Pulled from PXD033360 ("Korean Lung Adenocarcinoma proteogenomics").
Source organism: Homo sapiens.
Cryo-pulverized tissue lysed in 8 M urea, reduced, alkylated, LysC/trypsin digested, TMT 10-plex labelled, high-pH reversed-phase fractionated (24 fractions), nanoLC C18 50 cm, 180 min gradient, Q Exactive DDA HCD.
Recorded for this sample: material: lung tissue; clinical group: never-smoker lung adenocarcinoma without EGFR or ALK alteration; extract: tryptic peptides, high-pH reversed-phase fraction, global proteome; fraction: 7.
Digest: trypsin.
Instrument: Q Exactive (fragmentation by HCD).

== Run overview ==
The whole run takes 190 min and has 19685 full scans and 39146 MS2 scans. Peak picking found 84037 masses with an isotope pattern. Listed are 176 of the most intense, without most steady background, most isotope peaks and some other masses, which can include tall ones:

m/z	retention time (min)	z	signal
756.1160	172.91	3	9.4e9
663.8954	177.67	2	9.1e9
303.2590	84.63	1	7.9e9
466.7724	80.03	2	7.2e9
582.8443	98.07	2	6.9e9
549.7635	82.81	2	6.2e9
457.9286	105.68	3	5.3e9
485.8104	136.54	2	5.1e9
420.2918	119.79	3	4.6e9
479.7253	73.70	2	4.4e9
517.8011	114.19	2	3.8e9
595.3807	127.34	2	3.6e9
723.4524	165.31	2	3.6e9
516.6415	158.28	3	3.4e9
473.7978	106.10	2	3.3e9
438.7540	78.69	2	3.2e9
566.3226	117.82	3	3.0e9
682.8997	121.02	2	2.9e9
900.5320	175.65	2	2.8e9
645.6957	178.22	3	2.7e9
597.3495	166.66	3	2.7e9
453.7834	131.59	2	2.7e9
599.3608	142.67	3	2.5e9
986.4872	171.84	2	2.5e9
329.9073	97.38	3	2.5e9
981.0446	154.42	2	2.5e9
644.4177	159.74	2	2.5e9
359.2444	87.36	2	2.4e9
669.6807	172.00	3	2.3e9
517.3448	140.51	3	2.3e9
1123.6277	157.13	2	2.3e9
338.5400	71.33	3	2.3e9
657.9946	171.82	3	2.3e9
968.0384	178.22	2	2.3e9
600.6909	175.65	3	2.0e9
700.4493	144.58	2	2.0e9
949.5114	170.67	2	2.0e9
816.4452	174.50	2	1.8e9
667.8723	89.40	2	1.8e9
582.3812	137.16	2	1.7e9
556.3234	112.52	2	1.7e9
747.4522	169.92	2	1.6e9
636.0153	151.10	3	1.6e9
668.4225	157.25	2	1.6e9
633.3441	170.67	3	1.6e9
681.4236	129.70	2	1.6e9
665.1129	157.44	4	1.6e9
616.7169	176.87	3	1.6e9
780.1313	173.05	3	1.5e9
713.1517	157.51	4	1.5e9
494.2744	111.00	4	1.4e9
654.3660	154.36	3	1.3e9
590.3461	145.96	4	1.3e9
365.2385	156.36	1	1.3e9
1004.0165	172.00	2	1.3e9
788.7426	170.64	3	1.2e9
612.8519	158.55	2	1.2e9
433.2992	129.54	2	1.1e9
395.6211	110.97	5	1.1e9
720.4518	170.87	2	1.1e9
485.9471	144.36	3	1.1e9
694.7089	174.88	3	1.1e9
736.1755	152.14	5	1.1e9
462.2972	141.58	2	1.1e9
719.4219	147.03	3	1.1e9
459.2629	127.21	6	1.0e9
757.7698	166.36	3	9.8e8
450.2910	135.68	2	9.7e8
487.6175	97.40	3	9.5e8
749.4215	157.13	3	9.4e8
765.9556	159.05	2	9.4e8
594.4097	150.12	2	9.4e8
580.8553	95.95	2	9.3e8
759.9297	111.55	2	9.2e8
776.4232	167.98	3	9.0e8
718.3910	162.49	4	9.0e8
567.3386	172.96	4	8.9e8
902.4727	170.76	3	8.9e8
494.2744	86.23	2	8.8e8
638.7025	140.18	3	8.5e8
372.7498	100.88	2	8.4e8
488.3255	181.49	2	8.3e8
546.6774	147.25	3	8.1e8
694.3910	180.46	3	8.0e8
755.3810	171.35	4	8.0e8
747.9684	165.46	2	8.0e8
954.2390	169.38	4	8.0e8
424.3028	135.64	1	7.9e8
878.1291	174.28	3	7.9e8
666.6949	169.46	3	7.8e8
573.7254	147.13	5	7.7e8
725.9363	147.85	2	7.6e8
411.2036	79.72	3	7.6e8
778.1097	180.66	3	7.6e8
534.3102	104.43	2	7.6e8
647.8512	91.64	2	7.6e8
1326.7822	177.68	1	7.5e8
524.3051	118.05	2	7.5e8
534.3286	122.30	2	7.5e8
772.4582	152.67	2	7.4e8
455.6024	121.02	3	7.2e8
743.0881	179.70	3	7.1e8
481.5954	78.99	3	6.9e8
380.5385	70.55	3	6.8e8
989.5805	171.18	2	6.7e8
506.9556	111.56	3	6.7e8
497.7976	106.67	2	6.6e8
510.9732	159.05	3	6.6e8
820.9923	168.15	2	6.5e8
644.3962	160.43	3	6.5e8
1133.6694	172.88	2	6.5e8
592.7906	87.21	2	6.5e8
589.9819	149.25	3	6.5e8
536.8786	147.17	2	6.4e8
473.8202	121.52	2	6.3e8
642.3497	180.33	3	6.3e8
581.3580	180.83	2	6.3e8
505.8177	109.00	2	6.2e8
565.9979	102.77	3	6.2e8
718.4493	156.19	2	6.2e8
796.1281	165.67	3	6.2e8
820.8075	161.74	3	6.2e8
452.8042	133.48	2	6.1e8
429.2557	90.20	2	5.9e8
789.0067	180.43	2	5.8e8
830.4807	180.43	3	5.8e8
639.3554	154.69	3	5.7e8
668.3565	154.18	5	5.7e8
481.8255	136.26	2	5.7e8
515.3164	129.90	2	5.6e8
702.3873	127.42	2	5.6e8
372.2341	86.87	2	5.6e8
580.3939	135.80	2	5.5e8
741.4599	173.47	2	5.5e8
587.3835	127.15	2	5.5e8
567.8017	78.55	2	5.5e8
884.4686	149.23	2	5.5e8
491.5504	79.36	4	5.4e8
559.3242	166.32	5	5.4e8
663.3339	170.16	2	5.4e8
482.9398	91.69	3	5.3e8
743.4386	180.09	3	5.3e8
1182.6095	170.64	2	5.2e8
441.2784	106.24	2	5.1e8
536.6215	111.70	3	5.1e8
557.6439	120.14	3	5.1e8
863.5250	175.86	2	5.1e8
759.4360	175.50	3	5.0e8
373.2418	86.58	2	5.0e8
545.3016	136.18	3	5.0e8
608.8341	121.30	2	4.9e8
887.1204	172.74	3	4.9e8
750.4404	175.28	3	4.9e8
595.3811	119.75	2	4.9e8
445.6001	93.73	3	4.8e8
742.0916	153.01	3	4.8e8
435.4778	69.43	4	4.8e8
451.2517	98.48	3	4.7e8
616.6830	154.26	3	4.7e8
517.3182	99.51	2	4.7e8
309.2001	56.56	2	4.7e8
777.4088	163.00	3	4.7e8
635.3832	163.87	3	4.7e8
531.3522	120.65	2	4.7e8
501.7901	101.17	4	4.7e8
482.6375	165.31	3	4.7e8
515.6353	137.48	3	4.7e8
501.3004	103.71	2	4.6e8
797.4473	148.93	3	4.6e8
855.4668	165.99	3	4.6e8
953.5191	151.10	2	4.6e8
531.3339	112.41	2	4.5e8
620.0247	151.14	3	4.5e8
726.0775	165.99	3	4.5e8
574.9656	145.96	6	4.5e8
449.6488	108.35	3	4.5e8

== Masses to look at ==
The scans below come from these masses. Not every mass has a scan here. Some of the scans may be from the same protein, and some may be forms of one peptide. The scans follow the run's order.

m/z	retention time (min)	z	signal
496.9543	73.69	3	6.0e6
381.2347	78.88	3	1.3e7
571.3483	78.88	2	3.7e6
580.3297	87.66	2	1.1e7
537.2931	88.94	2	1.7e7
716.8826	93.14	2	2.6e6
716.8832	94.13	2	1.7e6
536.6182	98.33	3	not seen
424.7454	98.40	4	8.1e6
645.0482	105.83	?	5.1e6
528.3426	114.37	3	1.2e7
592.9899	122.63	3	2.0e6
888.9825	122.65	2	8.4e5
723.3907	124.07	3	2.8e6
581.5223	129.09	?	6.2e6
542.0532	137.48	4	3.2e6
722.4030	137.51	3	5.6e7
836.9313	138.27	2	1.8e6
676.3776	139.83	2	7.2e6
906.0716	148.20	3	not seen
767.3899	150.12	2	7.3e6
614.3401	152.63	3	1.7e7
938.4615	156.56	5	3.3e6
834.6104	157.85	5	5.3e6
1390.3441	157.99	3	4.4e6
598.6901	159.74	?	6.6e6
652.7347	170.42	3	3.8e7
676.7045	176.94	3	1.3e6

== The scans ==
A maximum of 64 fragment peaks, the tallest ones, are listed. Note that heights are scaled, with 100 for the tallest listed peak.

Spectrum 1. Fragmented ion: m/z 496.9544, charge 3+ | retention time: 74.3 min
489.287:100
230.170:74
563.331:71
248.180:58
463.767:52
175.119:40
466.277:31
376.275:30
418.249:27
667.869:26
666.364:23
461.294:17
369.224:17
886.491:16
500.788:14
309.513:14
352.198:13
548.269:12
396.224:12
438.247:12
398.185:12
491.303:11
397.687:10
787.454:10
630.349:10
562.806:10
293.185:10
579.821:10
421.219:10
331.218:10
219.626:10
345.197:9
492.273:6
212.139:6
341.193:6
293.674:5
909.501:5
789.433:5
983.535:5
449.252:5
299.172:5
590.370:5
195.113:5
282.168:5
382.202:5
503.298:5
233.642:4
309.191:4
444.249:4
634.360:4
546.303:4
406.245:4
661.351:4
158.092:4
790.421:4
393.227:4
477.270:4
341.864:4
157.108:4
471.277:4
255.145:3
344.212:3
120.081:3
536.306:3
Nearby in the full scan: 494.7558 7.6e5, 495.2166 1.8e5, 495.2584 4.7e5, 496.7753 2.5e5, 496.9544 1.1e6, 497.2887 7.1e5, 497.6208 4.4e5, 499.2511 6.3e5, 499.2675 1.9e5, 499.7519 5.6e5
Sequence: (+229.16)-TSAPPSRPPPPR
Conf.: almost certain
Ion assignments: [(157.108, "y_1-18"), (158.092, "y_1-17"), (175.119, "y_1"), (195.113, "int(PP)"), (230.170, "cleaved tag"), (233.642, "y_4(2+)"), (255.145, "y_2-17"), (282.168, "y_5(2+)"), (331.218, "b_1"), (341.193, "int(PSR)"), (352.198, "y_3-17"), (369.224, "y_3"), (418.249, "b_2"), (438.247, "int(PPSR)"), (449.252, "y_4-17"), (461.294, "a_3"), (463.767, "b_7(2+)"), (466.277, "y_4"), (471.277, "b_3-18"), (489.287, "b_3"), (492.273, "y_9-17(2+)"), (500.788, "y_9(2+)"), (536.306, "y_10(2+)"), (546.303, "y_5-17"), (563.331, "y_5"), (579.821, "y_11(2+)"), (789.433, "y_7-17"), (886.491, "y_8-17"), (909.501, "b_7-17"), (983.535, "y_9-17")]

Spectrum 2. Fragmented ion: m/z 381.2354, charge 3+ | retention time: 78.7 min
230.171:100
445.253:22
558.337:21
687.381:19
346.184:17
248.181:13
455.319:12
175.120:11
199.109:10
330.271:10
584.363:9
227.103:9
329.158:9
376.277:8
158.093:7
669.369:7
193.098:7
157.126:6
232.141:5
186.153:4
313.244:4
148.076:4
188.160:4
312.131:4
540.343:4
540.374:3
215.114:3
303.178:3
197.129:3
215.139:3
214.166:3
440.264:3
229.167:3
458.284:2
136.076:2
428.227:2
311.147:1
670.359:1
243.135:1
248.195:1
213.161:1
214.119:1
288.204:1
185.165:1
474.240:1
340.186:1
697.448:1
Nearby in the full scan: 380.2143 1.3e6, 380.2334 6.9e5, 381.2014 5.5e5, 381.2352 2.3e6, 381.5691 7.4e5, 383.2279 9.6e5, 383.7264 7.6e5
Sequence: K(+229.16)PELVNGR
Conf.: highly likely
Ion assignments: [(158.093, "y_1-17"), (175.120, "y_1"), (185.165, "int(LV-28)"), (199.109, "int(PE-28)"), (213.161, "int(LV)"), (214.119, "int(VN)"), (215.114, "y_2-17"), (215.139, "int(EL-28)"), (227.103, "int(PE)"), (230.171, "cleaved tag"), (232.141, "y_2"), (243.135, "int(EL)"), (329.158, "y_3-17"), (330.271, "a_1"), (340.186, "int(PEL)"), (346.184, "y_3"), (428.227, "y_4-17"), (445.253, "y_4"), (455.319, "b_2"), (558.337, "y_5"), (584.363, "b_3"), (669.369, "y_6-18"), (670.359, "y_6-17"), (687.381, "y_6"), (697.448, "b_4")]

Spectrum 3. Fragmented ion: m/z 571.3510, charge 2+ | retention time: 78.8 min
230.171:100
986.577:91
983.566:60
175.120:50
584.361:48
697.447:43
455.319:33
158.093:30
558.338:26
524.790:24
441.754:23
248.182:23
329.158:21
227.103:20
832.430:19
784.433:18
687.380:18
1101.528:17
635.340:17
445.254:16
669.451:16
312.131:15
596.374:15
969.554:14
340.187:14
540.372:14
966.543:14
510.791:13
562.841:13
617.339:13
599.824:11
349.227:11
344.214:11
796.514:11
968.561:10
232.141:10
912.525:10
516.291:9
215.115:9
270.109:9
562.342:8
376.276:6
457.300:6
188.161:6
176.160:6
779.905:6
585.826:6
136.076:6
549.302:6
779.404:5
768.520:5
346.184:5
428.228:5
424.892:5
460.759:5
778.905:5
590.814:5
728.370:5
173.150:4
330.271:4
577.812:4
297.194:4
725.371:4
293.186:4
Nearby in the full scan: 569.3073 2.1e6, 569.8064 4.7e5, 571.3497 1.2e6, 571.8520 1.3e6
Same neutral mass as scan 2, in a different charge state and at about the same time. Recurring here: scan 2's b_3, b_4, y_1, y_2, y_3, y_4, y_5 and y_6.
Sequence: K(+229.16)PELVNGR
Conf.: highly likely
Could also be: (+229.16)-KPELVNGR (less likely)
The fragments leave the site open.
Ion assignments (top candidate): [(158.093, "y_1-17"), (175.120, "y_1"), (215.115, "y_2-17"), (230.171, "cleaved tag"), (232.141, "y_2"), (329.158, "y_3-17"), (330.271, "a_1"), (340.187, "int(PEL)"), (346.184, "y_3"), (349.227, "b_4(2+)"), (428.228, "y_4-17"), (445.254, "y_4"), (455.319, "b_2"), (558.338, "y_5"), (562.342, "precursor-18(2+)"), (562.841, "precursor-17(2+)"), (584.361, "b_3"), (669.451, "a_4"), (687.380, "y_6"), (697.447, "b_4"), (768.520, "a_5"), (784.433, "y_7"), (796.514, "b_5")]

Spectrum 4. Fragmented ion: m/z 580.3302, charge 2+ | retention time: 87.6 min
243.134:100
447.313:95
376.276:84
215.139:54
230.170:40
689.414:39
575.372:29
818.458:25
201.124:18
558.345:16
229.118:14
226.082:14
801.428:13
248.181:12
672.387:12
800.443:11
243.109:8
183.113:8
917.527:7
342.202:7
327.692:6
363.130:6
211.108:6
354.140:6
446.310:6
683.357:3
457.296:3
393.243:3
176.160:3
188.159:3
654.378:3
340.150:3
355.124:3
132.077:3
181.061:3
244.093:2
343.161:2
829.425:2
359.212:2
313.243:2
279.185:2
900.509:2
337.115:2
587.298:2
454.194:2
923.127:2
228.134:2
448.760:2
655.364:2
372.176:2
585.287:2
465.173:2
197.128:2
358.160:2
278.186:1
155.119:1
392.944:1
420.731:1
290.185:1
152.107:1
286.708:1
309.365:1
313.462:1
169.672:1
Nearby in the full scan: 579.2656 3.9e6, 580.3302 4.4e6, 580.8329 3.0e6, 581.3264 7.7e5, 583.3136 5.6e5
Sequence: LEVENQAK(+229.16)
Conf.: almost certain
Ion assignments: [(201.124, "int(EV-28)"), (211.108, "int(EV-18)"), (215.139, "a_2"), (226.082, "int(EN-18)"), (229.118, "int(EV)"), (230.170, "cleaved tag"), (243.109, "int(NQ)"), (243.134, "b_2"), (244.093, "int(EN)"), (340.150, "int(EVE-18)"), (342.202, "b_3"), (343.161, "int(VEN)"), (358.160, "int(EVE)"), (376.276, "y_1"), (447.313, "y_2"), (558.345, "y_3-17"), (575.372, "y_3"), (585.287, "b_5"), (672.387, "y_4-17"), (689.414, "y_4"), (800.443, "y_5-18"), (801.428, "y_5-17"), (818.458, "y_5"), (917.527, "y_6")]

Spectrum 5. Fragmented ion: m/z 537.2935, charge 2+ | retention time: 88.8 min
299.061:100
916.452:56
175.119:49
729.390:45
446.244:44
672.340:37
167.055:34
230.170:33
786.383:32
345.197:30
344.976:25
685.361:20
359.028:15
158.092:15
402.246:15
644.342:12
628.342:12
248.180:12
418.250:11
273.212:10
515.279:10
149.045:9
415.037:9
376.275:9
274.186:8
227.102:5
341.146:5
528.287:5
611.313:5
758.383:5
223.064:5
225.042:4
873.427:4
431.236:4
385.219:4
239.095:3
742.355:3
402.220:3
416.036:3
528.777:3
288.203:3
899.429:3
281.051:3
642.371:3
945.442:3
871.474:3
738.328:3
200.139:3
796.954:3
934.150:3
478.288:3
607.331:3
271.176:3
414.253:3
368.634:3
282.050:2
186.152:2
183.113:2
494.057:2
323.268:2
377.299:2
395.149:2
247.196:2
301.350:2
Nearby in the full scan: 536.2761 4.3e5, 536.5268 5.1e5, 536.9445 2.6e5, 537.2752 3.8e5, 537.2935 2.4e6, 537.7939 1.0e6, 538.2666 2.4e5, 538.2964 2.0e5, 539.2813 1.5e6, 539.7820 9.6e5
Sequence: (+229.16)-DTPENLR
Conf.: highly likely
Ion assignments: [(158.092, "y_1-17"), (175.119, "y_1"), (227.102, "int(PE)"), (230.170, "cleaved tag"), (271.176, "y_2-17"), (288.203, "y_2"), (341.146, "int(PEN)"), (345.197, "b_1"), (385.219, "y_3-17"), (402.246, "y_3"), (418.250, "a_2"), (446.244, "b_2"), (528.287, "precursor-18(2+)"), (528.777, "precursor-17(2+)"), (611.313, "y_5-17"), (628.342, "y_5"), (644.342, "a_4"), (672.340, "b_4"), (729.390, "y_6"), (786.383, "b_5")]

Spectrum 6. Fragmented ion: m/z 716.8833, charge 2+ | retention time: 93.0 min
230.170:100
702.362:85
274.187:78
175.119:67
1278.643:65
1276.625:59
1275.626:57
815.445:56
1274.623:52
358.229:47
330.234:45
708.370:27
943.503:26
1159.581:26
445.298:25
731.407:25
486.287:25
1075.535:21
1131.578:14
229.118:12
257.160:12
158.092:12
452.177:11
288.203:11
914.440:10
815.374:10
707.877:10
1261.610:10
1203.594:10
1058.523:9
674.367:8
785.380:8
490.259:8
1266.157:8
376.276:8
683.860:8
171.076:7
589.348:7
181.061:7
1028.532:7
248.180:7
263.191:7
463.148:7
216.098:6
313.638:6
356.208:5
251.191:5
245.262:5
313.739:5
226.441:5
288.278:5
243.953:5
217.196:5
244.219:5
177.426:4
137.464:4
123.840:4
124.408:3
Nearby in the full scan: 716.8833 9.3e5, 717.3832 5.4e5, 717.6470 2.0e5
Sequence: (+229.16)-QQSELQSQ(+0.98)VR
Conf.: almost certain
Ion assignments: [(158.092, "y_1-17"), (175.119, "y_1"), (216.098, "int(QS)"), (229.118, "int(Q(+0.98)V)"), (230.170, "cleaved tag"), (257.160, "y_2-17"), (274.187, "y_2"), (330.234, "a_1"), (358.229, "b_1"), (486.287, "b_2"), (490.259, "y_4"), (674.367, "a_4"), (702.362, "b_4"), (707.877, "precursor-18(2+)"), (708.370, "precursor-17(2+)"), (731.407, "y_6"), (815.445, "b_5"), (943.503, "b_6"), (1075.535, "y_9"), (1131.578, "a_8"), (1159.581, "b_8")]

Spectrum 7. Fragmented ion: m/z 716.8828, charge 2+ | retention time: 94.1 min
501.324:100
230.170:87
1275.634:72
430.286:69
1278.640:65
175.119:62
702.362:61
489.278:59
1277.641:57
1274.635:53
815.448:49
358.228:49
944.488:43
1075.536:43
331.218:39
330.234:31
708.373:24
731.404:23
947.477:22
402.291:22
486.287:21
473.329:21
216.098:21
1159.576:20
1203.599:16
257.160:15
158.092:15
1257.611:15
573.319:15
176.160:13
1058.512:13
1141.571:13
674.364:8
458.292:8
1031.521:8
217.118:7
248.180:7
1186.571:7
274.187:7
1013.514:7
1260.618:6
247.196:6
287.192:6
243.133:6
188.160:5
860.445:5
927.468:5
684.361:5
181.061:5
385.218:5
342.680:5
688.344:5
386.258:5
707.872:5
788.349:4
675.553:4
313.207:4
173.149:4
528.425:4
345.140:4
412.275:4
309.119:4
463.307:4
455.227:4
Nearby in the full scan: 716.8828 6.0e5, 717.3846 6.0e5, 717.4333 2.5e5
The same precursor as scan 6. A modification may sit on another residue here, which would move the fragments between the two sites. Recurring here: that scan's b_2, b_4, b_5, b_8, y_1, y_2, y_6 and y_9.
Sequence: (+229.16)-QQSELQ(+0.98)SQVR
Conf.: almost certain
Ion assignments: [(158.092, "y_1-17"), (175.119, "y_1"), (216.098, "int(QS)"), (230.170, "cleaved tag"), (243.133, "int(EL)"), (257.160, "y_2-17"), (274.187, "y_2"), (330.234, "a_1"), (345.140, "int(QSE)"), (358.228, "b_1"), (385.218, "y_3-17"), (458.292, "a_2"), (486.287, "b_2"), (489.278, "y_4"), (573.319, "b_3"), (674.364, "a_4"), (702.362, "b_4"), (707.872, "precursor-18(2+)"), (708.373, "precursor-17(2+)"), (731.404, "y_6"), (815.448, "b_5"), (860.445, "y_7"), (927.468, "b_6-17"), (944.488, "b_6"), (947.477, "y_8"), (1013.514, "b_7-18"), (1031.521, "b_7"), (1058.512, "y_9-17"), (1075.536, "y_9"), (1141.571, "b_8-18"), (1159.576, "b_8")]

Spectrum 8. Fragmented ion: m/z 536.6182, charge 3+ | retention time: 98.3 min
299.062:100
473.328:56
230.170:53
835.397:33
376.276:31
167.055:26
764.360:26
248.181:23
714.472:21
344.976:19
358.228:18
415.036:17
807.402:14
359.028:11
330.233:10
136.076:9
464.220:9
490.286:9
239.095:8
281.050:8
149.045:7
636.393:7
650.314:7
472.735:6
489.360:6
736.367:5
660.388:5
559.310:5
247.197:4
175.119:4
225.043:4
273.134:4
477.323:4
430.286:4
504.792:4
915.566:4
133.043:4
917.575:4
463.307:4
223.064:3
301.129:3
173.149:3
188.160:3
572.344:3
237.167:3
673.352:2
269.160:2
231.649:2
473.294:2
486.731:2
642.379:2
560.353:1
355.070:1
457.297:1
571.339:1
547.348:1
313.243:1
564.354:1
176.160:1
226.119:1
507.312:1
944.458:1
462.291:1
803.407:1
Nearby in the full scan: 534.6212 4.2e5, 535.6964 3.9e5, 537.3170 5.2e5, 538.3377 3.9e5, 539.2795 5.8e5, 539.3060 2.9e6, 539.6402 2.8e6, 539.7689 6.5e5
Sequence: (+229.16)-PYC(+57.02)NAHYPK(+229.16)
Conf.: almost certain
Ion assignments: [(133.043, "immonium C(cam)"), (136.076, "immonium Y"), (230.170, "cleaved tag"), (237.167, "y_2(2+)"), (376.276, "y_1"), (462.291, "a_2"), (473.328, "y_2"), (486.731, "b_6(2+)"), (490.286, "b_2"), (636.393, "y_3"), (650.314, "b_3"), (736.367, "a_4"), (764.360, "b_4"), (807.402, "a_5"), (835.397, "b_5")]

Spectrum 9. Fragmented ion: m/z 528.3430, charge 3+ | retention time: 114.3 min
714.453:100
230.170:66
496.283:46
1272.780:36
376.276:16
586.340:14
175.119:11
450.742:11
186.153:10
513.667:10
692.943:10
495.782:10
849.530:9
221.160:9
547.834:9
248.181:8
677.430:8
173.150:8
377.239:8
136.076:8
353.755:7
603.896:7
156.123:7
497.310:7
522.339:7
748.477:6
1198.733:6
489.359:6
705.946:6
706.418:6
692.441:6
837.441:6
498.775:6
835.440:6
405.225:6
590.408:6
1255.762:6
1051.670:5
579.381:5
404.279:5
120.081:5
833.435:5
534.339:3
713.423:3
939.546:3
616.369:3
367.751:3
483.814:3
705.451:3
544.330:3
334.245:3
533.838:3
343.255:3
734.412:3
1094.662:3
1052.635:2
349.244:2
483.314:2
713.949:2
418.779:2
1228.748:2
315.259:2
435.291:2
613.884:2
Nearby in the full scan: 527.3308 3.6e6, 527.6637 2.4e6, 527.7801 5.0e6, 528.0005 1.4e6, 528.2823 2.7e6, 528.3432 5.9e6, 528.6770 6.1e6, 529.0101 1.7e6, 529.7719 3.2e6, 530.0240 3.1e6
Sequence: (+229.16)-FK(+229.16)TGTTLK(+229.16)
Conf.: almost certain
Ion assignments: [(120.081, "immonium F"), (230.170, "cleaved tag"), (349.244, "a_1"), (367.751, "b_2(2+)"), (376.276, "y_1"), (377.239, "b_1"), (489.359, "y_2"), (497.310, "b_5(2+)"), (522.339, "precursor-18(3+)"), (547.834, "b_6(2+)"), (590.408, "y_3"), (603.896, "y_7(2+)"), (748.477, "y_5"), (849.530, "y_6"), (1094.662, "b_6")]

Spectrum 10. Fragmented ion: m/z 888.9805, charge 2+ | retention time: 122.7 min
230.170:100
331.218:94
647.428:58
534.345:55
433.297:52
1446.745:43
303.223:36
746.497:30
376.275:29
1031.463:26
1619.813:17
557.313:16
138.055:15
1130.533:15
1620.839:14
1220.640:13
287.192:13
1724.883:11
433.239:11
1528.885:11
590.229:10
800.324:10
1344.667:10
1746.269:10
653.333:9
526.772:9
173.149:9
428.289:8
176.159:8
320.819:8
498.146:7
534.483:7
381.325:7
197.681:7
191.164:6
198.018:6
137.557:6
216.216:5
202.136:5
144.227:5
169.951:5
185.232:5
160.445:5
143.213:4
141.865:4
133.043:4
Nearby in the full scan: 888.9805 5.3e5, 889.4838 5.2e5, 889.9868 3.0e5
Sequence: (+229.16)-TPEGC(+57.02)EQVLTGK(+229.16)
Conf.: almost certain
Ion assignments: [(133.043, "immonium C(cam)"), (230.170, "cleaved tag"), (303.223, "a_1"), (331.218, "b_1"), (376.275, "y_1"), (433.297, "y_2"), (534.345, "y_3"), (557.313, "b_3"), (647.428, "y_4"), (746.497, "y_5"), (1031.463, "b_7"), (1130.533, "b_8"), (1220.640, "y_9"), (1344.667, "b_10"), (1446.745, "y_11")]

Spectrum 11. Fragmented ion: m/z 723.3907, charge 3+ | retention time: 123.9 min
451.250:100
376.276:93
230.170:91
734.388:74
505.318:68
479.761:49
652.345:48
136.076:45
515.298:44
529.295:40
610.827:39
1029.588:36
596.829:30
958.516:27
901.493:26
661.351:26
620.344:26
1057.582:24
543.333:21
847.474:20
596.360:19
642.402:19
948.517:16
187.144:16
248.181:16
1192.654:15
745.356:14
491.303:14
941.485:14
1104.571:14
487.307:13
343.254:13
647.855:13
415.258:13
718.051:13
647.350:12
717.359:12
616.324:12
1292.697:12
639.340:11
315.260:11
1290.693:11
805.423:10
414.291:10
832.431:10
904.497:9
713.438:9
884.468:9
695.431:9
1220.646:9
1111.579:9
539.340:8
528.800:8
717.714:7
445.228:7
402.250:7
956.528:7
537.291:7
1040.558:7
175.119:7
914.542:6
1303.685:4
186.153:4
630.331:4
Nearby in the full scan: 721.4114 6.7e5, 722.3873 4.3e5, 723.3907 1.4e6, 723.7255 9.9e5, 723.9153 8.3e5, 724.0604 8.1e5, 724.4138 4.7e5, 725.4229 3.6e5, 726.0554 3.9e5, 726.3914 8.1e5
Sequence: (+229.16)-LRTEGDGVYTLNN(+0.98)EK(+229.16)
Conf.: almost certain
Ion assignments: [(136.076, "immonium Y"), (230.170, "cleaved tag"), (315.260, "a_1"), (343.254, "b_1"), (376.276, "y_1"), (451.250, "b_6(2+)"), (479.761, "b_7(2+)"), (487.307, "y_2-18"), (505.318, "y_2"), (529.295, "b_8(2+)"), (596.829, "y_8-18(2+)"), (610.827, "b_9(2+)"), (620.344, "y_3"), (652.345, "b_10-18(2+)"), (661.351, "b_10(2+)"), (717.359, "y_4-17"), (717.714, "precursor-17(3+)"), (718.051, "precursor-17(3+) iso1"), (734.388, "y_4"), (832.431, "b_13(2+)"), (847.474, "y_5"), (884.468, "b_6-17"), (901.493, "b_6"), (941.485, "b_7-17"), (948.517, "y_6"), (958.516, "b_7"), (1029.588, "a_8"), (1040.558, "b_8-17"), (1057.582, "b_8"), (1111.579, "y_7"), (1192.654, "a_9"), (1220.646, "b_9"), (1303.685, "b_10-18")]

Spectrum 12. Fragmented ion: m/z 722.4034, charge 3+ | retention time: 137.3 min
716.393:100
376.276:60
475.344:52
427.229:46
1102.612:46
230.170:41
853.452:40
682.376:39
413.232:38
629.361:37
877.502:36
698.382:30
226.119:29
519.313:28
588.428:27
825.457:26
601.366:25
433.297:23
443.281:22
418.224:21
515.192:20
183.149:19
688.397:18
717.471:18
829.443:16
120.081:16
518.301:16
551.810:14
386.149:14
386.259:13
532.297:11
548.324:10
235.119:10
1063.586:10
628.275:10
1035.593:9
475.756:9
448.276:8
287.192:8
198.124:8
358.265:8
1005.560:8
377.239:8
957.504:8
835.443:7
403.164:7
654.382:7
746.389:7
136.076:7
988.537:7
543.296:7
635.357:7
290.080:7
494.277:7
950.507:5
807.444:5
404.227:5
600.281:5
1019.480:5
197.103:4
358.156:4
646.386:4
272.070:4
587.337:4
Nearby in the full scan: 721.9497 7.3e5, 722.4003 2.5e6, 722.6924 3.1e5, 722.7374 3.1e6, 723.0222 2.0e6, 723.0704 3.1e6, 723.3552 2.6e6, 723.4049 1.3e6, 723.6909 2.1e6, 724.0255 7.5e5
Sequence: (+229.16)-GVGWSHPLPQC(+57.02)EIVK(+229.16)
Conf.: almost certain
Ion assignments: [(198.124, "int(PQ-28)"), (226.119, "int(PQ)"), (230.170, "cleaved tag"), (235.119, "int(HP)"), (272.070, "int(C(+57.02)E-18)"), (287.192, "b_1"), (290.080, "int(C(+57.02)E)"), (358.265, "a_2"), (376.276, "y_1"), (386.149, "int(PQC(+57.02))"), (386.259, "b_2"), (403.164, "int(C(+57.02)EI)"), (418.224, "b_6-18(2+)"), (427.229, "b_6(2+)"), (443.281, "b_3"), (475.344, "y_2"), (475.756, "b_7(2+)"), (494.277, "y_6-18(2+)"), (515.192, "int(PQC(+57.02)E)"), (532.297, "b_8(2+)"), (543.296, "y_7-17(2+)"), (551.810, "y_7(2+)"), (588.428, "y_3"), (601.366, "a_4"), (628.275, "int(PQC(+57.02)EI)"), (629.361, "b_4"), (688.397, "a_5"), (698.382, "b_5-18"), (716.393, "b_5"), (717.471, "y_4"), (825.457, "a_6"), (835.443, "b_6-18"), (853.452, "b_6"), (877.502, "y_5"), (950.507, "b_7"), (988.537, "y_6-17"), (1005.560, "y_6"), (1035.593, "a_8"), (1063.586, "b_8"), (1102.612, "y_7")]

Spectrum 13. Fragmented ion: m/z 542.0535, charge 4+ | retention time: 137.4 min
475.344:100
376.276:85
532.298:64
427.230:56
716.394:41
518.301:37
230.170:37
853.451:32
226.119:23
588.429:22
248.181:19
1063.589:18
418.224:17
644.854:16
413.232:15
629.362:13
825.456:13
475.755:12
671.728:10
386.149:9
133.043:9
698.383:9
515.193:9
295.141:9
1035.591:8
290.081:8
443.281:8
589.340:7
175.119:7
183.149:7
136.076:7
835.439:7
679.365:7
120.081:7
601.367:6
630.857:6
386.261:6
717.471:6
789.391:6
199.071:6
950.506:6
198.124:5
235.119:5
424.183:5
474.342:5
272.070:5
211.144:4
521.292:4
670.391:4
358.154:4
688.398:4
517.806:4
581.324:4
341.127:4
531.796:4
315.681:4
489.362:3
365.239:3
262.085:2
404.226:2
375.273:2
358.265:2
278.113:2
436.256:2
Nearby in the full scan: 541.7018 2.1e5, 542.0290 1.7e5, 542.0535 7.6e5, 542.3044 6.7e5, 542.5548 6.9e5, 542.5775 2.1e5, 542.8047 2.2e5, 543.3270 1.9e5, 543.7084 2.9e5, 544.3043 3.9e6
The same neutral mass as scan 12, in a different charge state and at about the same time. The peaks in common include that scan's b_7, b_7(2+), b_8, b_8(2+), y_1, y_2, y_3 and y_4.
Sequence: (+229.16)-GVGWSHPLPQC(+57.02)EIVK(+229.16)
Conf.: almost certain
Ion assignments: [(133.043, "immonium C(cam)"), (183.149, "int(PL-28)"), (198.124, "int(PQ-28)"), (211.144, "int(PL)"), (226.119, "int(PQ)"), (230.170, "cleaved tag"), (235.119, "int(HP)"), (262.085, "int(C(+57.02)E-28)"), (272.070, "int(C(+57.02)E-18)"), (290.081, "int(C(+57.02)E)"), (358.265, "a_2"), (376.276, "y_1"), (386.149, "int(PQC(+57.02))"), (386.261, "b_2"), (418.224, "b_6-18(2+)"), (427.230, "b_6(2+)"), (436.256, "int(PLPQ)"), (443.281, "b_3"), (475.344, "y_2"), (475.755, "b_7(2+)"), (515.193, "int(PQC(+57.02)E)"), (532.298, "b_8(2+)"), (588.429, "y_3"), (601.367, "a_4"), (629.362, "b_4"), (644.854, "b_10(2+)"), (688.398, "a_5"), (698.383, "b_5-18"), (716.394, "b_5"), (717.471, "y_4"), (789.391, "b_12(2+)"), (825.456, "a_6"), (835.439, "b_6-18"), (853.451, "b_6"), (950.506, "b_7"), (1035.591, "a_8"), (1063.589, "b_8")]

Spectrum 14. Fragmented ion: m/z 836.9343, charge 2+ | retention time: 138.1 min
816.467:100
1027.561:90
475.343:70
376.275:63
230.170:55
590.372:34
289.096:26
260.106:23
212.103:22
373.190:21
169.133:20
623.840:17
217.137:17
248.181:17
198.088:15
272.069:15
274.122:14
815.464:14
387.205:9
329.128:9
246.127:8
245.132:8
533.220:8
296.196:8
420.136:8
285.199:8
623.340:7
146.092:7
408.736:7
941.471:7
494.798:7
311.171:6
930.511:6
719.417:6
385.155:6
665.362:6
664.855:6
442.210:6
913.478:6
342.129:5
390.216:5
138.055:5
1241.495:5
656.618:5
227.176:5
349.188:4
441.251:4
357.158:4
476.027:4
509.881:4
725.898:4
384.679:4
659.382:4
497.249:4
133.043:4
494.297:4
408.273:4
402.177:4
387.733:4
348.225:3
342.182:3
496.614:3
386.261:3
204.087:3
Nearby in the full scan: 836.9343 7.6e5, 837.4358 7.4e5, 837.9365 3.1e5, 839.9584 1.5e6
Sequence: LMQC(+57.02)LPNPEDVK(+229.16)
Conf.: almost certain
Ion assignments: [(133.043, "immonium C(cam)"), (212.103, "int(PN)"), (217.137, "a_2"), (230.170, "cleaved tag"), (245.132, "b_2"), (246.127, "int(C(+57.02)L-28)"), (260.106, "int(MQ)"), (274.122, "int(C(+57.02)L)"), (289.096, "int(QC(+57.02))"), (342.129, "int(PED)"), (373.190, "b_3"), (376.275, "y_1"), (420.136, "int(MQC(+57.02))"), (475.343, "y_2"), (533.220, "b_4"), (590.372, "y_3"), (719.417, "y_4"), (816.467, "y_5"), (913.478, "y_6-17"), (930.511, "y_6"), (1027.561, "y_7")]

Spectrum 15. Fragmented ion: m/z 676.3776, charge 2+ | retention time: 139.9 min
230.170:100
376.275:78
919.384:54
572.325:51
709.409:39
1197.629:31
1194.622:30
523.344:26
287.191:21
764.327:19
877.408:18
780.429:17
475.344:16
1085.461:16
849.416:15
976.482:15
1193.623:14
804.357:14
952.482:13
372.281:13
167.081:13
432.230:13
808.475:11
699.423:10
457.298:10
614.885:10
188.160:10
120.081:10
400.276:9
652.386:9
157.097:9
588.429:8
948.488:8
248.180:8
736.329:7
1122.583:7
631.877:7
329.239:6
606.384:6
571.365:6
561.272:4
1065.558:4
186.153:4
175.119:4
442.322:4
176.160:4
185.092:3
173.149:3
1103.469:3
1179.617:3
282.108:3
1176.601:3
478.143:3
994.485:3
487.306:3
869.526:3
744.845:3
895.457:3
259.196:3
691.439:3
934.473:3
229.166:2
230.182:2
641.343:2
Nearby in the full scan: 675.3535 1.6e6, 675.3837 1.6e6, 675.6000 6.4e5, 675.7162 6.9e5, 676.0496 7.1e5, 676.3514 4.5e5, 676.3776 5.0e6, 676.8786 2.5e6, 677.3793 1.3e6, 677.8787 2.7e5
Sequence: (+229.16)-GLGDC(+57.02)IMK(+229.16)
Conf.: highly likely
Ion assignments: [(230.170, "cleaved tag"), (259.196, "a_1"), (287.191, "b_1"), (372.281, "a_2"), (376.275, "y_1"), (400.276, "b_2"), (457.298, "b_3"), (572.325, "b_4"), (780.429, "y_4"), (895.457, "y_5"), (934.473, "y_6-18"), (948.488, "a_7"), (952.482, "y_6"), (976.482, "b_7"), (1065.558, "y_7")]

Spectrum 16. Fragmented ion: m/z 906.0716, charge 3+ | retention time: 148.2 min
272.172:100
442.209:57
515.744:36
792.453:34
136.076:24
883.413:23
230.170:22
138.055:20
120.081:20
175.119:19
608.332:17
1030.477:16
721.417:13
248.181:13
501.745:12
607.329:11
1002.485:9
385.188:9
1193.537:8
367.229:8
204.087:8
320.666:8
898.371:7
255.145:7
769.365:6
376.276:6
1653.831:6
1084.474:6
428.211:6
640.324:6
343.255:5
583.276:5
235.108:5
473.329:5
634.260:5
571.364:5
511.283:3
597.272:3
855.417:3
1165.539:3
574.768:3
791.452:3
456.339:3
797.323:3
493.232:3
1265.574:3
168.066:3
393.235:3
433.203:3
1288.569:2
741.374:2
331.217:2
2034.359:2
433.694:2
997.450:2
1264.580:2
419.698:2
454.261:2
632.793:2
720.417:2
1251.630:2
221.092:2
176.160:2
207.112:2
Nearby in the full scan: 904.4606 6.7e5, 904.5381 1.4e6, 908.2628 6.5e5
Sequence: (+229.16)-HSGEENFYAYGFSVTYSC(+57.02)DPR picked at isotope +1
Conf.: almost certain
Ion assignments: [(120.081, "immonium F"), (136.076, "immonium Y"), (175.119, "y_1"), (207.112, "int(YA-28)"), (221.092, "int(YG)"), (230.170, "cleaved tag"), (235.108, "int(YA)"), (255.145, "y_2-17"), (272.172, "y_2"), (320.666, "b_4(2+)"), (367.229, "b_1"), (385.188, "b_5(2+)"), (433.203, "b_6-18(2+)"), (433.694, "b_6-17(2+)"), (442.209, "b_6(2+)"), (454.261, "b_2"), (511.283, "b_3"), (515.744, "b_7(2+)"), (597.272, "b_8(2+)"), (632.793, "b_9(2+)"), (634.260, "y_5"), (640.324, "b_4"), (741.374, "a_5"), (769.365, "b_5"), (797.323, "y_6"), (855.417, "a_6"), (883.413, "b_6"), (898.371, "y_7"), (997.450, "y_8"), (1002.485, "a_7"), (1030.477, "b_7"), (1084.474, "y_9"), (1193.537, "b_8"), (1264.580, "b_9"), (1265.574, "b_9 iso1"), (1288.569, "y_11")]

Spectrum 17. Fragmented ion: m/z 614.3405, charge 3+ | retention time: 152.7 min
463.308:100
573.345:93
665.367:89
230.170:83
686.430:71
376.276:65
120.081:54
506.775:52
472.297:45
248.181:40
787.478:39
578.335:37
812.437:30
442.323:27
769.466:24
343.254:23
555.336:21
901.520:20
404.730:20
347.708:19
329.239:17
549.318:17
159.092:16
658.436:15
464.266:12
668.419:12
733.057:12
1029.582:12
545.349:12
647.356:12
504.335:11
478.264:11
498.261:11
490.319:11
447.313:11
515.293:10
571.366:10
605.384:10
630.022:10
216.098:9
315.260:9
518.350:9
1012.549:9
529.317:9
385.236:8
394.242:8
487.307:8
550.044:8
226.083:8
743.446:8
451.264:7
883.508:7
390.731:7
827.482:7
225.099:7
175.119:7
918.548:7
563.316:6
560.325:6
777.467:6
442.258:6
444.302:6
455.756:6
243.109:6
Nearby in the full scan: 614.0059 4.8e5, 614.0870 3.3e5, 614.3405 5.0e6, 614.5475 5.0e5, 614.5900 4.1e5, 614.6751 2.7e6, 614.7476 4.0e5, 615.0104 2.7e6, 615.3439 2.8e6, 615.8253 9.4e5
Sequence: (+229.16)-LETLTNQFSDSK(+229.16)
Conf.: almost certain
Ion assignments: [(120.081, "immonium F"), (216.098, "int(TN)"), (230.170, "cleaved tag"), (243.109, "int(NQ)"), (315.260, "a_1"), (343.254, "b_1"), (376.276, "y_1"), (444.302, "a_2"), (463.308, "y_2"), (472.297, "b_2"), (545.349, "a_3"), (555.336, "b_3-18"), (560.325, "y_3-18"), (573.345, "b_3"), (578.335, "y_3"), (647.356, "y_4-18"), (658.436, "a_4"), (665.367, "y_4"), (668.419, "b_4-18"), (686.430, "b_4"), (769.466, "b_5-18"), (787.478, "b_5"), (812.437, "y_5"), (883.508, "b_6-18"), (901.520, "b_6"), (1012.549, "b_7-17"), (1029.582, "b_7")]

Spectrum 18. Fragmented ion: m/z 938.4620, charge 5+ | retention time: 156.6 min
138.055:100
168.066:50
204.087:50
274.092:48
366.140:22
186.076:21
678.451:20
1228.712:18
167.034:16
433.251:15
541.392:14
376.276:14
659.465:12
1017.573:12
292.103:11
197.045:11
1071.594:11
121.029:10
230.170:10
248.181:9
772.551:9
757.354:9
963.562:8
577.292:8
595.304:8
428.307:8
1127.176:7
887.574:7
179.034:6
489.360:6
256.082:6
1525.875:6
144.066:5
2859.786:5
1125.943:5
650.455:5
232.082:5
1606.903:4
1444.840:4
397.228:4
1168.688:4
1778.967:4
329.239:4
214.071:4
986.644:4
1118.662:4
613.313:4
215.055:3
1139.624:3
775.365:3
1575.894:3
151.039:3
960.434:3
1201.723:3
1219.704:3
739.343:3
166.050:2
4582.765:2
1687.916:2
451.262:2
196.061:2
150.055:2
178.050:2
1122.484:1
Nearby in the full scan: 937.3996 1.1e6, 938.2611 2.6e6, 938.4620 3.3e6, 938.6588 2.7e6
Sequence: (+229.16)-VVLHPNYSQVDIGLIK(+229.16) carrying about 2434 Da of N-glycan of unsettled composition, taking the precursor as the M+1 isotope peak
Conf.: highly likely
Ion assignments: [(138.055, "HexNAc fragment"), (144.066, "HexNAc fragment"), (168.066, "HexNAc-2H2O"), (186.076, "HexNAc-H2O"), (204.087, "HexNAc"), (230.170, "cleaved tag"), (274.092, "NeuAc-H2O"), (292.103, "NeuAc"), (329.239, "b_1"), (366.140, "HexHexNAc"), (376.276, "y_1"), (428.307, "b_2"), (489.360, "y_2"), (541.392, "b_3"), (650.455, "a_4"), (659.465, "y_4"), (678.451, "b_4"), (772.551, "y_5"), (887.574, "y_6"), (986.644, "y_7"), (1127.176, "Y0(2+)"), (1228.712, "Y1(2+)"), (1575.894, "y_12")]

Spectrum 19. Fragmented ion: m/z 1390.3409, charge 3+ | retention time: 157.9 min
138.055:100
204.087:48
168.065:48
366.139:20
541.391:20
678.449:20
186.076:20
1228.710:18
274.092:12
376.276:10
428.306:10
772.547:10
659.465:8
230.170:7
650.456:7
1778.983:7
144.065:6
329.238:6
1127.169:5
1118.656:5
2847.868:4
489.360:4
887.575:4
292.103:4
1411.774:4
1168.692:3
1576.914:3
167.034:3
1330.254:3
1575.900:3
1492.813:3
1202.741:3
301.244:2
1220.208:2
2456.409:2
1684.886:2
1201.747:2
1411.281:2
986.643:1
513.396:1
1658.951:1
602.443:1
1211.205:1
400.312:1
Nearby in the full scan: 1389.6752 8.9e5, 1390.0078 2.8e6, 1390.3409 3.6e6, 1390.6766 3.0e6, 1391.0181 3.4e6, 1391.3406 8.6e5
Sequence: (+229.16)-VVLHPN(+1913.68)YSQVDIGLIK(+229.16) picked at isotope +2
Conf.: highly likely
Ion assignments: [(138.055, "HexNAc fragment"), (144.065, "HexNAc fragment"), (168.065, "HexNAc-2H2O"), (186.076, "HexNAc-H2O"), (204.087, "HexNAc"), (230.170, "cleaved tag"), (274.092, "NeuAc-H2O"), (292.103, "NeuAc"), (301.244, "a_1"), (329.238, "b_1"), (366.139, "HexHexNAc"), (376.276, "y_1"), (400.312, "a_2"), (428.306, "b_2"), (489.360, "y_2"), (513.396, "a_3"), (541.391, "b_3"), (602.443, "y_3"), (650.456, "a_4"), (659.465, "y_4"), (678.449, "b_4"), (772.547, "y_5"), (887.575, "y_6"), (986.643, "y_7"), (1127.169, "Y0(2+)"), (1228.710, "Y1(2+)"), (1330.254, "Y2(2+)"), (1411.281, "Y3(2+)"), (1411.774, "Y3(2+) iso1"), (1575.900, "y_12"), (1576.914, "y_12 iso1"), (2456.409, "Y1")]

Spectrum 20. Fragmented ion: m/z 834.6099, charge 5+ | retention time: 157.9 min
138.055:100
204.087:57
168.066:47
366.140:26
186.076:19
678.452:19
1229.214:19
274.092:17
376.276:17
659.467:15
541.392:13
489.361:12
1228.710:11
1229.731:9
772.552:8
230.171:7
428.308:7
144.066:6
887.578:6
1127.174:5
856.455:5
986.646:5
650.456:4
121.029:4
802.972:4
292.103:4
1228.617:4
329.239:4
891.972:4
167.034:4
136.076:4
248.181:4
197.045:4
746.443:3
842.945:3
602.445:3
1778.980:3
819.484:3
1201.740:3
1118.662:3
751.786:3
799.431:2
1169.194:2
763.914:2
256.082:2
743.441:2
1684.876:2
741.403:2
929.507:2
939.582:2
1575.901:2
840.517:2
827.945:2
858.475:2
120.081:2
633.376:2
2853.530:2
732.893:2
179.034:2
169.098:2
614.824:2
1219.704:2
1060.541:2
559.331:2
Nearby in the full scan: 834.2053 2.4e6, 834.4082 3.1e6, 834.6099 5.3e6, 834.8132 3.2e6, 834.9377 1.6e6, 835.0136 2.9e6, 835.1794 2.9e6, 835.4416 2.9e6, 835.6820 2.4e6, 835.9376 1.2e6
Sequence: (+229.16)-VVLHPN(+1913.68)YSQVDIGLIK(+229.16) picked at isotope +2
Conf.: highly likely
Ion assignments: [(136.076, "immonium Y"), (138.055, "HexNAc fragment"), (144.066, "HexNAc fragment"), (168.066, "HexNAc-2H2O"), (186.076, "HexNAc-H2O"), (204.087, "HexNAc"), (230.171, "cleaved tag"), (274.092, "NeuAc-H2O"), (292.103, "NeuAc"), (329.239, "b_1"), (366.140, "HexHexNAc"), (376.276, "y_1"), (428.308, "b_2"), (489.361, "y_2"), (541.392, "b_3"), (602.445, "y_3"), (650.456, "a_4"), (659.467, "y_4"), (678.452, "b_4"), (732.893, "b_11-17(2+)"), (741.403, "b_11(2+)"), (751.786, "Y0(3+)"), (772.552, "y_5"), (819.484, "Y1(3+)"), (887.578, "y_6"), (986.646, "y_7"), (1127.174, "Y0(2+)"), (1201.740, "y_9"), (1228.710, "Y1(2+)"), (1229.214, "Y1(2+) iso1"), (1575.901, "y_12")]

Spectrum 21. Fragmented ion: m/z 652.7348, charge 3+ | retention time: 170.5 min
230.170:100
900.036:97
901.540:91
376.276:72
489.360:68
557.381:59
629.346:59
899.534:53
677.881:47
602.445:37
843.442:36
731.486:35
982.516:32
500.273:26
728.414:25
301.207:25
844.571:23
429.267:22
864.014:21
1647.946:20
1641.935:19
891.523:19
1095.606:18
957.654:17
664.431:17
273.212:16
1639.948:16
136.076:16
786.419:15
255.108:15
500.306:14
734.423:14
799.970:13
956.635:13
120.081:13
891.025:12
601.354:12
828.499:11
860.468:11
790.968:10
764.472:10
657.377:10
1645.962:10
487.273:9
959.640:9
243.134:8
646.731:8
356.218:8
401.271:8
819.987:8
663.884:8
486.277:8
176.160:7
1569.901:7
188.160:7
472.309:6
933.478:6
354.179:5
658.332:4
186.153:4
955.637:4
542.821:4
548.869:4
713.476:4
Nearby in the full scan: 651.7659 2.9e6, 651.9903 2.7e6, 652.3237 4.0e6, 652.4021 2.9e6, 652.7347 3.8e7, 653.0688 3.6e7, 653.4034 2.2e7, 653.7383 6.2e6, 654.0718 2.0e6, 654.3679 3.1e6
Sequence: (+229.16)-AQAEVDRLLEILK(+229.16)
Conf.: almost certain
Ion assignments: [(230.170, "cleaved tag"), (243.134, "int(LE)"), (273.212, "a_1"), (301.207, "b_1"), (356.218, "int(LLE)"), (376.276, "y_1"), (401.271, "a_2"), (429.267, "b_2"), (472.309, "a_3"), (489.360, "y_2"), (500.273, "b_7(2+)"), (500.306, "b_3"), (548.869, "y_7-17(2+)"), (557.381, "y_7(2+)"), (601.354, "a_4"), (602.445, "y_3"), (629.346, "b_4"), (646.731, "precursor-18(3+)"), (664.431, "y_9(2+)"), (677.881, "b_10(2+)"), (713.476, "y_4-18"), (728.414, "b_5"), (731.486, "y_4"), (734.423, "b_11(2+)"), (764.472, "y_11(2+)"), (790.968, "b_12(2+)"), (819.987, "y_12-17(2+)"), (828.499, "y_12(2+)"), (843.442, "b_6"), (844.571, "y_5"), (957.654, "y_6"), (982.516, "b_7-17"), (1095.606, "b_8-17")]

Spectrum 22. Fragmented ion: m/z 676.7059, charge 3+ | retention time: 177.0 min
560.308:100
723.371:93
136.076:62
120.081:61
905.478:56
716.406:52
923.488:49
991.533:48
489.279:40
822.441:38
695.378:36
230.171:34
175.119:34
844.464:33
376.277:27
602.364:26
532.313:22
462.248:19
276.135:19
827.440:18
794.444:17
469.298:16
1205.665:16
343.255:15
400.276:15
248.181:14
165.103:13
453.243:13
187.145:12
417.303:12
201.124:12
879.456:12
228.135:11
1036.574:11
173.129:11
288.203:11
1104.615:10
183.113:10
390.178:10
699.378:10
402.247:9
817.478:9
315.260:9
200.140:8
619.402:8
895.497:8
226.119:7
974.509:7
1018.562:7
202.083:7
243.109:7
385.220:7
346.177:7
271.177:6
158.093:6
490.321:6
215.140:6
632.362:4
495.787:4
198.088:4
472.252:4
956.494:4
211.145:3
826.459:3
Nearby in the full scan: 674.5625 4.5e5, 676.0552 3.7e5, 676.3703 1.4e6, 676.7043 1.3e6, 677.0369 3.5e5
Sequence: (+229.16)-IGC(+57.02)YVTIFQNISNLR picked at isotope +1
Conf.: almost certain
Ion assignments: [(120.081, "immonium F"), (136.076, "immonium Y"), (158.093, "y_1-17"), (173.129, "int(VT-28)"), (175.119, "y_1"), (183.113, "int(VT-18)"), (187.145, "int(TI-28)"), (200.140, "int(NI-28)"), (201.124, "int(VT)"), (202.083, "int(SN)"), (215.140, "int(TI)"), (228.135, "int(NI)"), (230.171, "cleaved tag"), (243.109, "int(QN)"), (271.177, "y_2-17"), (276.135, "int(FQ)"), (288.203, "y_2"), (315.260, "a_1"), (343.255, "b_1"), (385.220, "y_3-17"), (390.178, "int(FQN)"), (400.276, "b_2"), (402.247, "y_3"), (472.252, "y_4-17"), (489.279, "y_4"), (532.313, "a_3"), (560.308, "b_3"), (602.364, "y_5"), (695.378, "a_4"), (699.378, "y_6-17"), (716.406, "y_6"), (723.371, "b_4"), (794.444, "a_5"), (822.441, "b_5"), (826.459, "y_7-18"), (827.440, "y_7-17"), (844.464, "y_7"), (895.497, "a_6"), (905.478, "b_6-18"), (923.488, "b_6"), (974.509, "y_8-17"), (991.533, "y_8"), (1018.562, "b_7-18"), (1036.574, "b_7"), (1104.615, "y_9"), (1205.665, "y_10")]

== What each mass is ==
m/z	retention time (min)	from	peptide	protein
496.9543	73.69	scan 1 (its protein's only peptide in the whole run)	(+229.16)-TSAPPSRPPPPR	BIN2 (rests on one peptide)
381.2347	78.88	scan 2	K(+229.16)PELVNGR	C4BPA
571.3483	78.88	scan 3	K(+229.16)PELVNGR (site uncertain)	C4BPA
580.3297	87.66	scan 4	LEVENQAK(+229.16)	COG5
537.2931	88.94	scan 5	(+229.16)-DTPENLR	LASP1 (or a close relative)
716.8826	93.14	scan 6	(+229.16)-QQSELQSQ(+0.98)VR	LASP1
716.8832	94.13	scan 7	(+229.16)-QQSELQ(+0.98)SQVR	LASP1
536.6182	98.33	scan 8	(+229.16)-PYC(+57.02)NAHYPK(+229.16)	LASP1 (or a close relative)
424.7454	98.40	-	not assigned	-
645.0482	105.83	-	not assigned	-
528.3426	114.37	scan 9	(+229.16)-FK(+229.16)TGTTLK(+229.16)	C4BPA
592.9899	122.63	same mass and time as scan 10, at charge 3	(+229.16)-TPEGC(+57.02)EQVLTGK(+229.16)	C4BPA
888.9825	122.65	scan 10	(+229.16)-TPEGC(+57.02)EQVLTGK(+229.16)	C4BPA
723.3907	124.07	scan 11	(+229.16)-LRTEGDGVYTLNN(+0.98)EK(+229.16)	HP
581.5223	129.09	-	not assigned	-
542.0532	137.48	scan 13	(+229.16)-GVGWSHPLPQC(+57.02)EIVK(+229.16)	C4BPA
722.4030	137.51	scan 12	(+229.16)-GVGWSHPLPQC(+57.02)EIVK(+229.16)	C4BPA
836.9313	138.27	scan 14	LMQC(+57.02)LPNPEDVK(+229.16)	C4BPA
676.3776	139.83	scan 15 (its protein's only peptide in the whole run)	(+229.16)-GLGDC(+57.02)IMK(+229.16)	SLC25A31 (rests on one peptide)
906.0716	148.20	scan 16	(+229.16)-HSGEENFYAYGFSVTYSC(+57.02)DPR picked at isotope +1	C4BPA
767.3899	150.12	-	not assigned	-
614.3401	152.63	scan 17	(+229.16)-LETLTNQFSDSK(+229.16)	ERC1
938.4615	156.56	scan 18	(+229.16)-VVLHPNYSQVDIGLIK(+229.16) carrying about 2434 Da of N-glycan of unsettled composition, taking the precursor as the M+1 isotope peak	HP
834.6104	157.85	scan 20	(+229.16)-VVLHPN(+1913.68)YSQVDIGLIK(+229.16) picked at isotope +2	HP
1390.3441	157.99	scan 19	(+229.16)-VVLHPN(+1913.68)YSQVDIGLIK(+229.16) picked at isotope +2	HP
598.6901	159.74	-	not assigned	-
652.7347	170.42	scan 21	(+229.16)-AQAEVDRLLEILK(+229.16)	ERC1 (or a close relative)
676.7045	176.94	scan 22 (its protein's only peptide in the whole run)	(+229.16)-IGC(+57.02)YVTIFQNISNLR picked at isotope +1	BIN2 (rests on one peptide)

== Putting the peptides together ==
- Scans 1 and 22: 2 peptides of Bridging integrator 2 (BIN2, Q9UBW5). These scans cover residues 203-217 and 410-421 of its 565 residues.
- Scans 2, 3, 9, 10, 12, 13, 14 and 16: 6 peptides of C4b-binding protein alpha chain (C4BPA, P04003). These scans cover residues 71-78, 160-174, 186-206, 486-493, 542-553 and 555-566 of its 597 residues.
- Scans 5, 6, 7 and 8: 3 peptides of LIM and SH3 domain protein 1 (LASP1, Q14847). These scans cover residues 51-59, 67-73 and 76-85 of its 261 residues. 2 of the peptides could also come from a close relative.
- Scans 11, 18, 19 and 20: 2 peptides of Haptoglobin (HP, P00738). These scans cover residues 117-131 and 236-251 of its 406 residues.
- Scans 17 and 21: 2 peptides of ELKS/Rab6-interacting/CAST family member 1 (ERC1, Q8IUD2). These scans cover residues 489-500 and 754-766 of its 1116 residues. 1 of the peptides could also come from a close relative.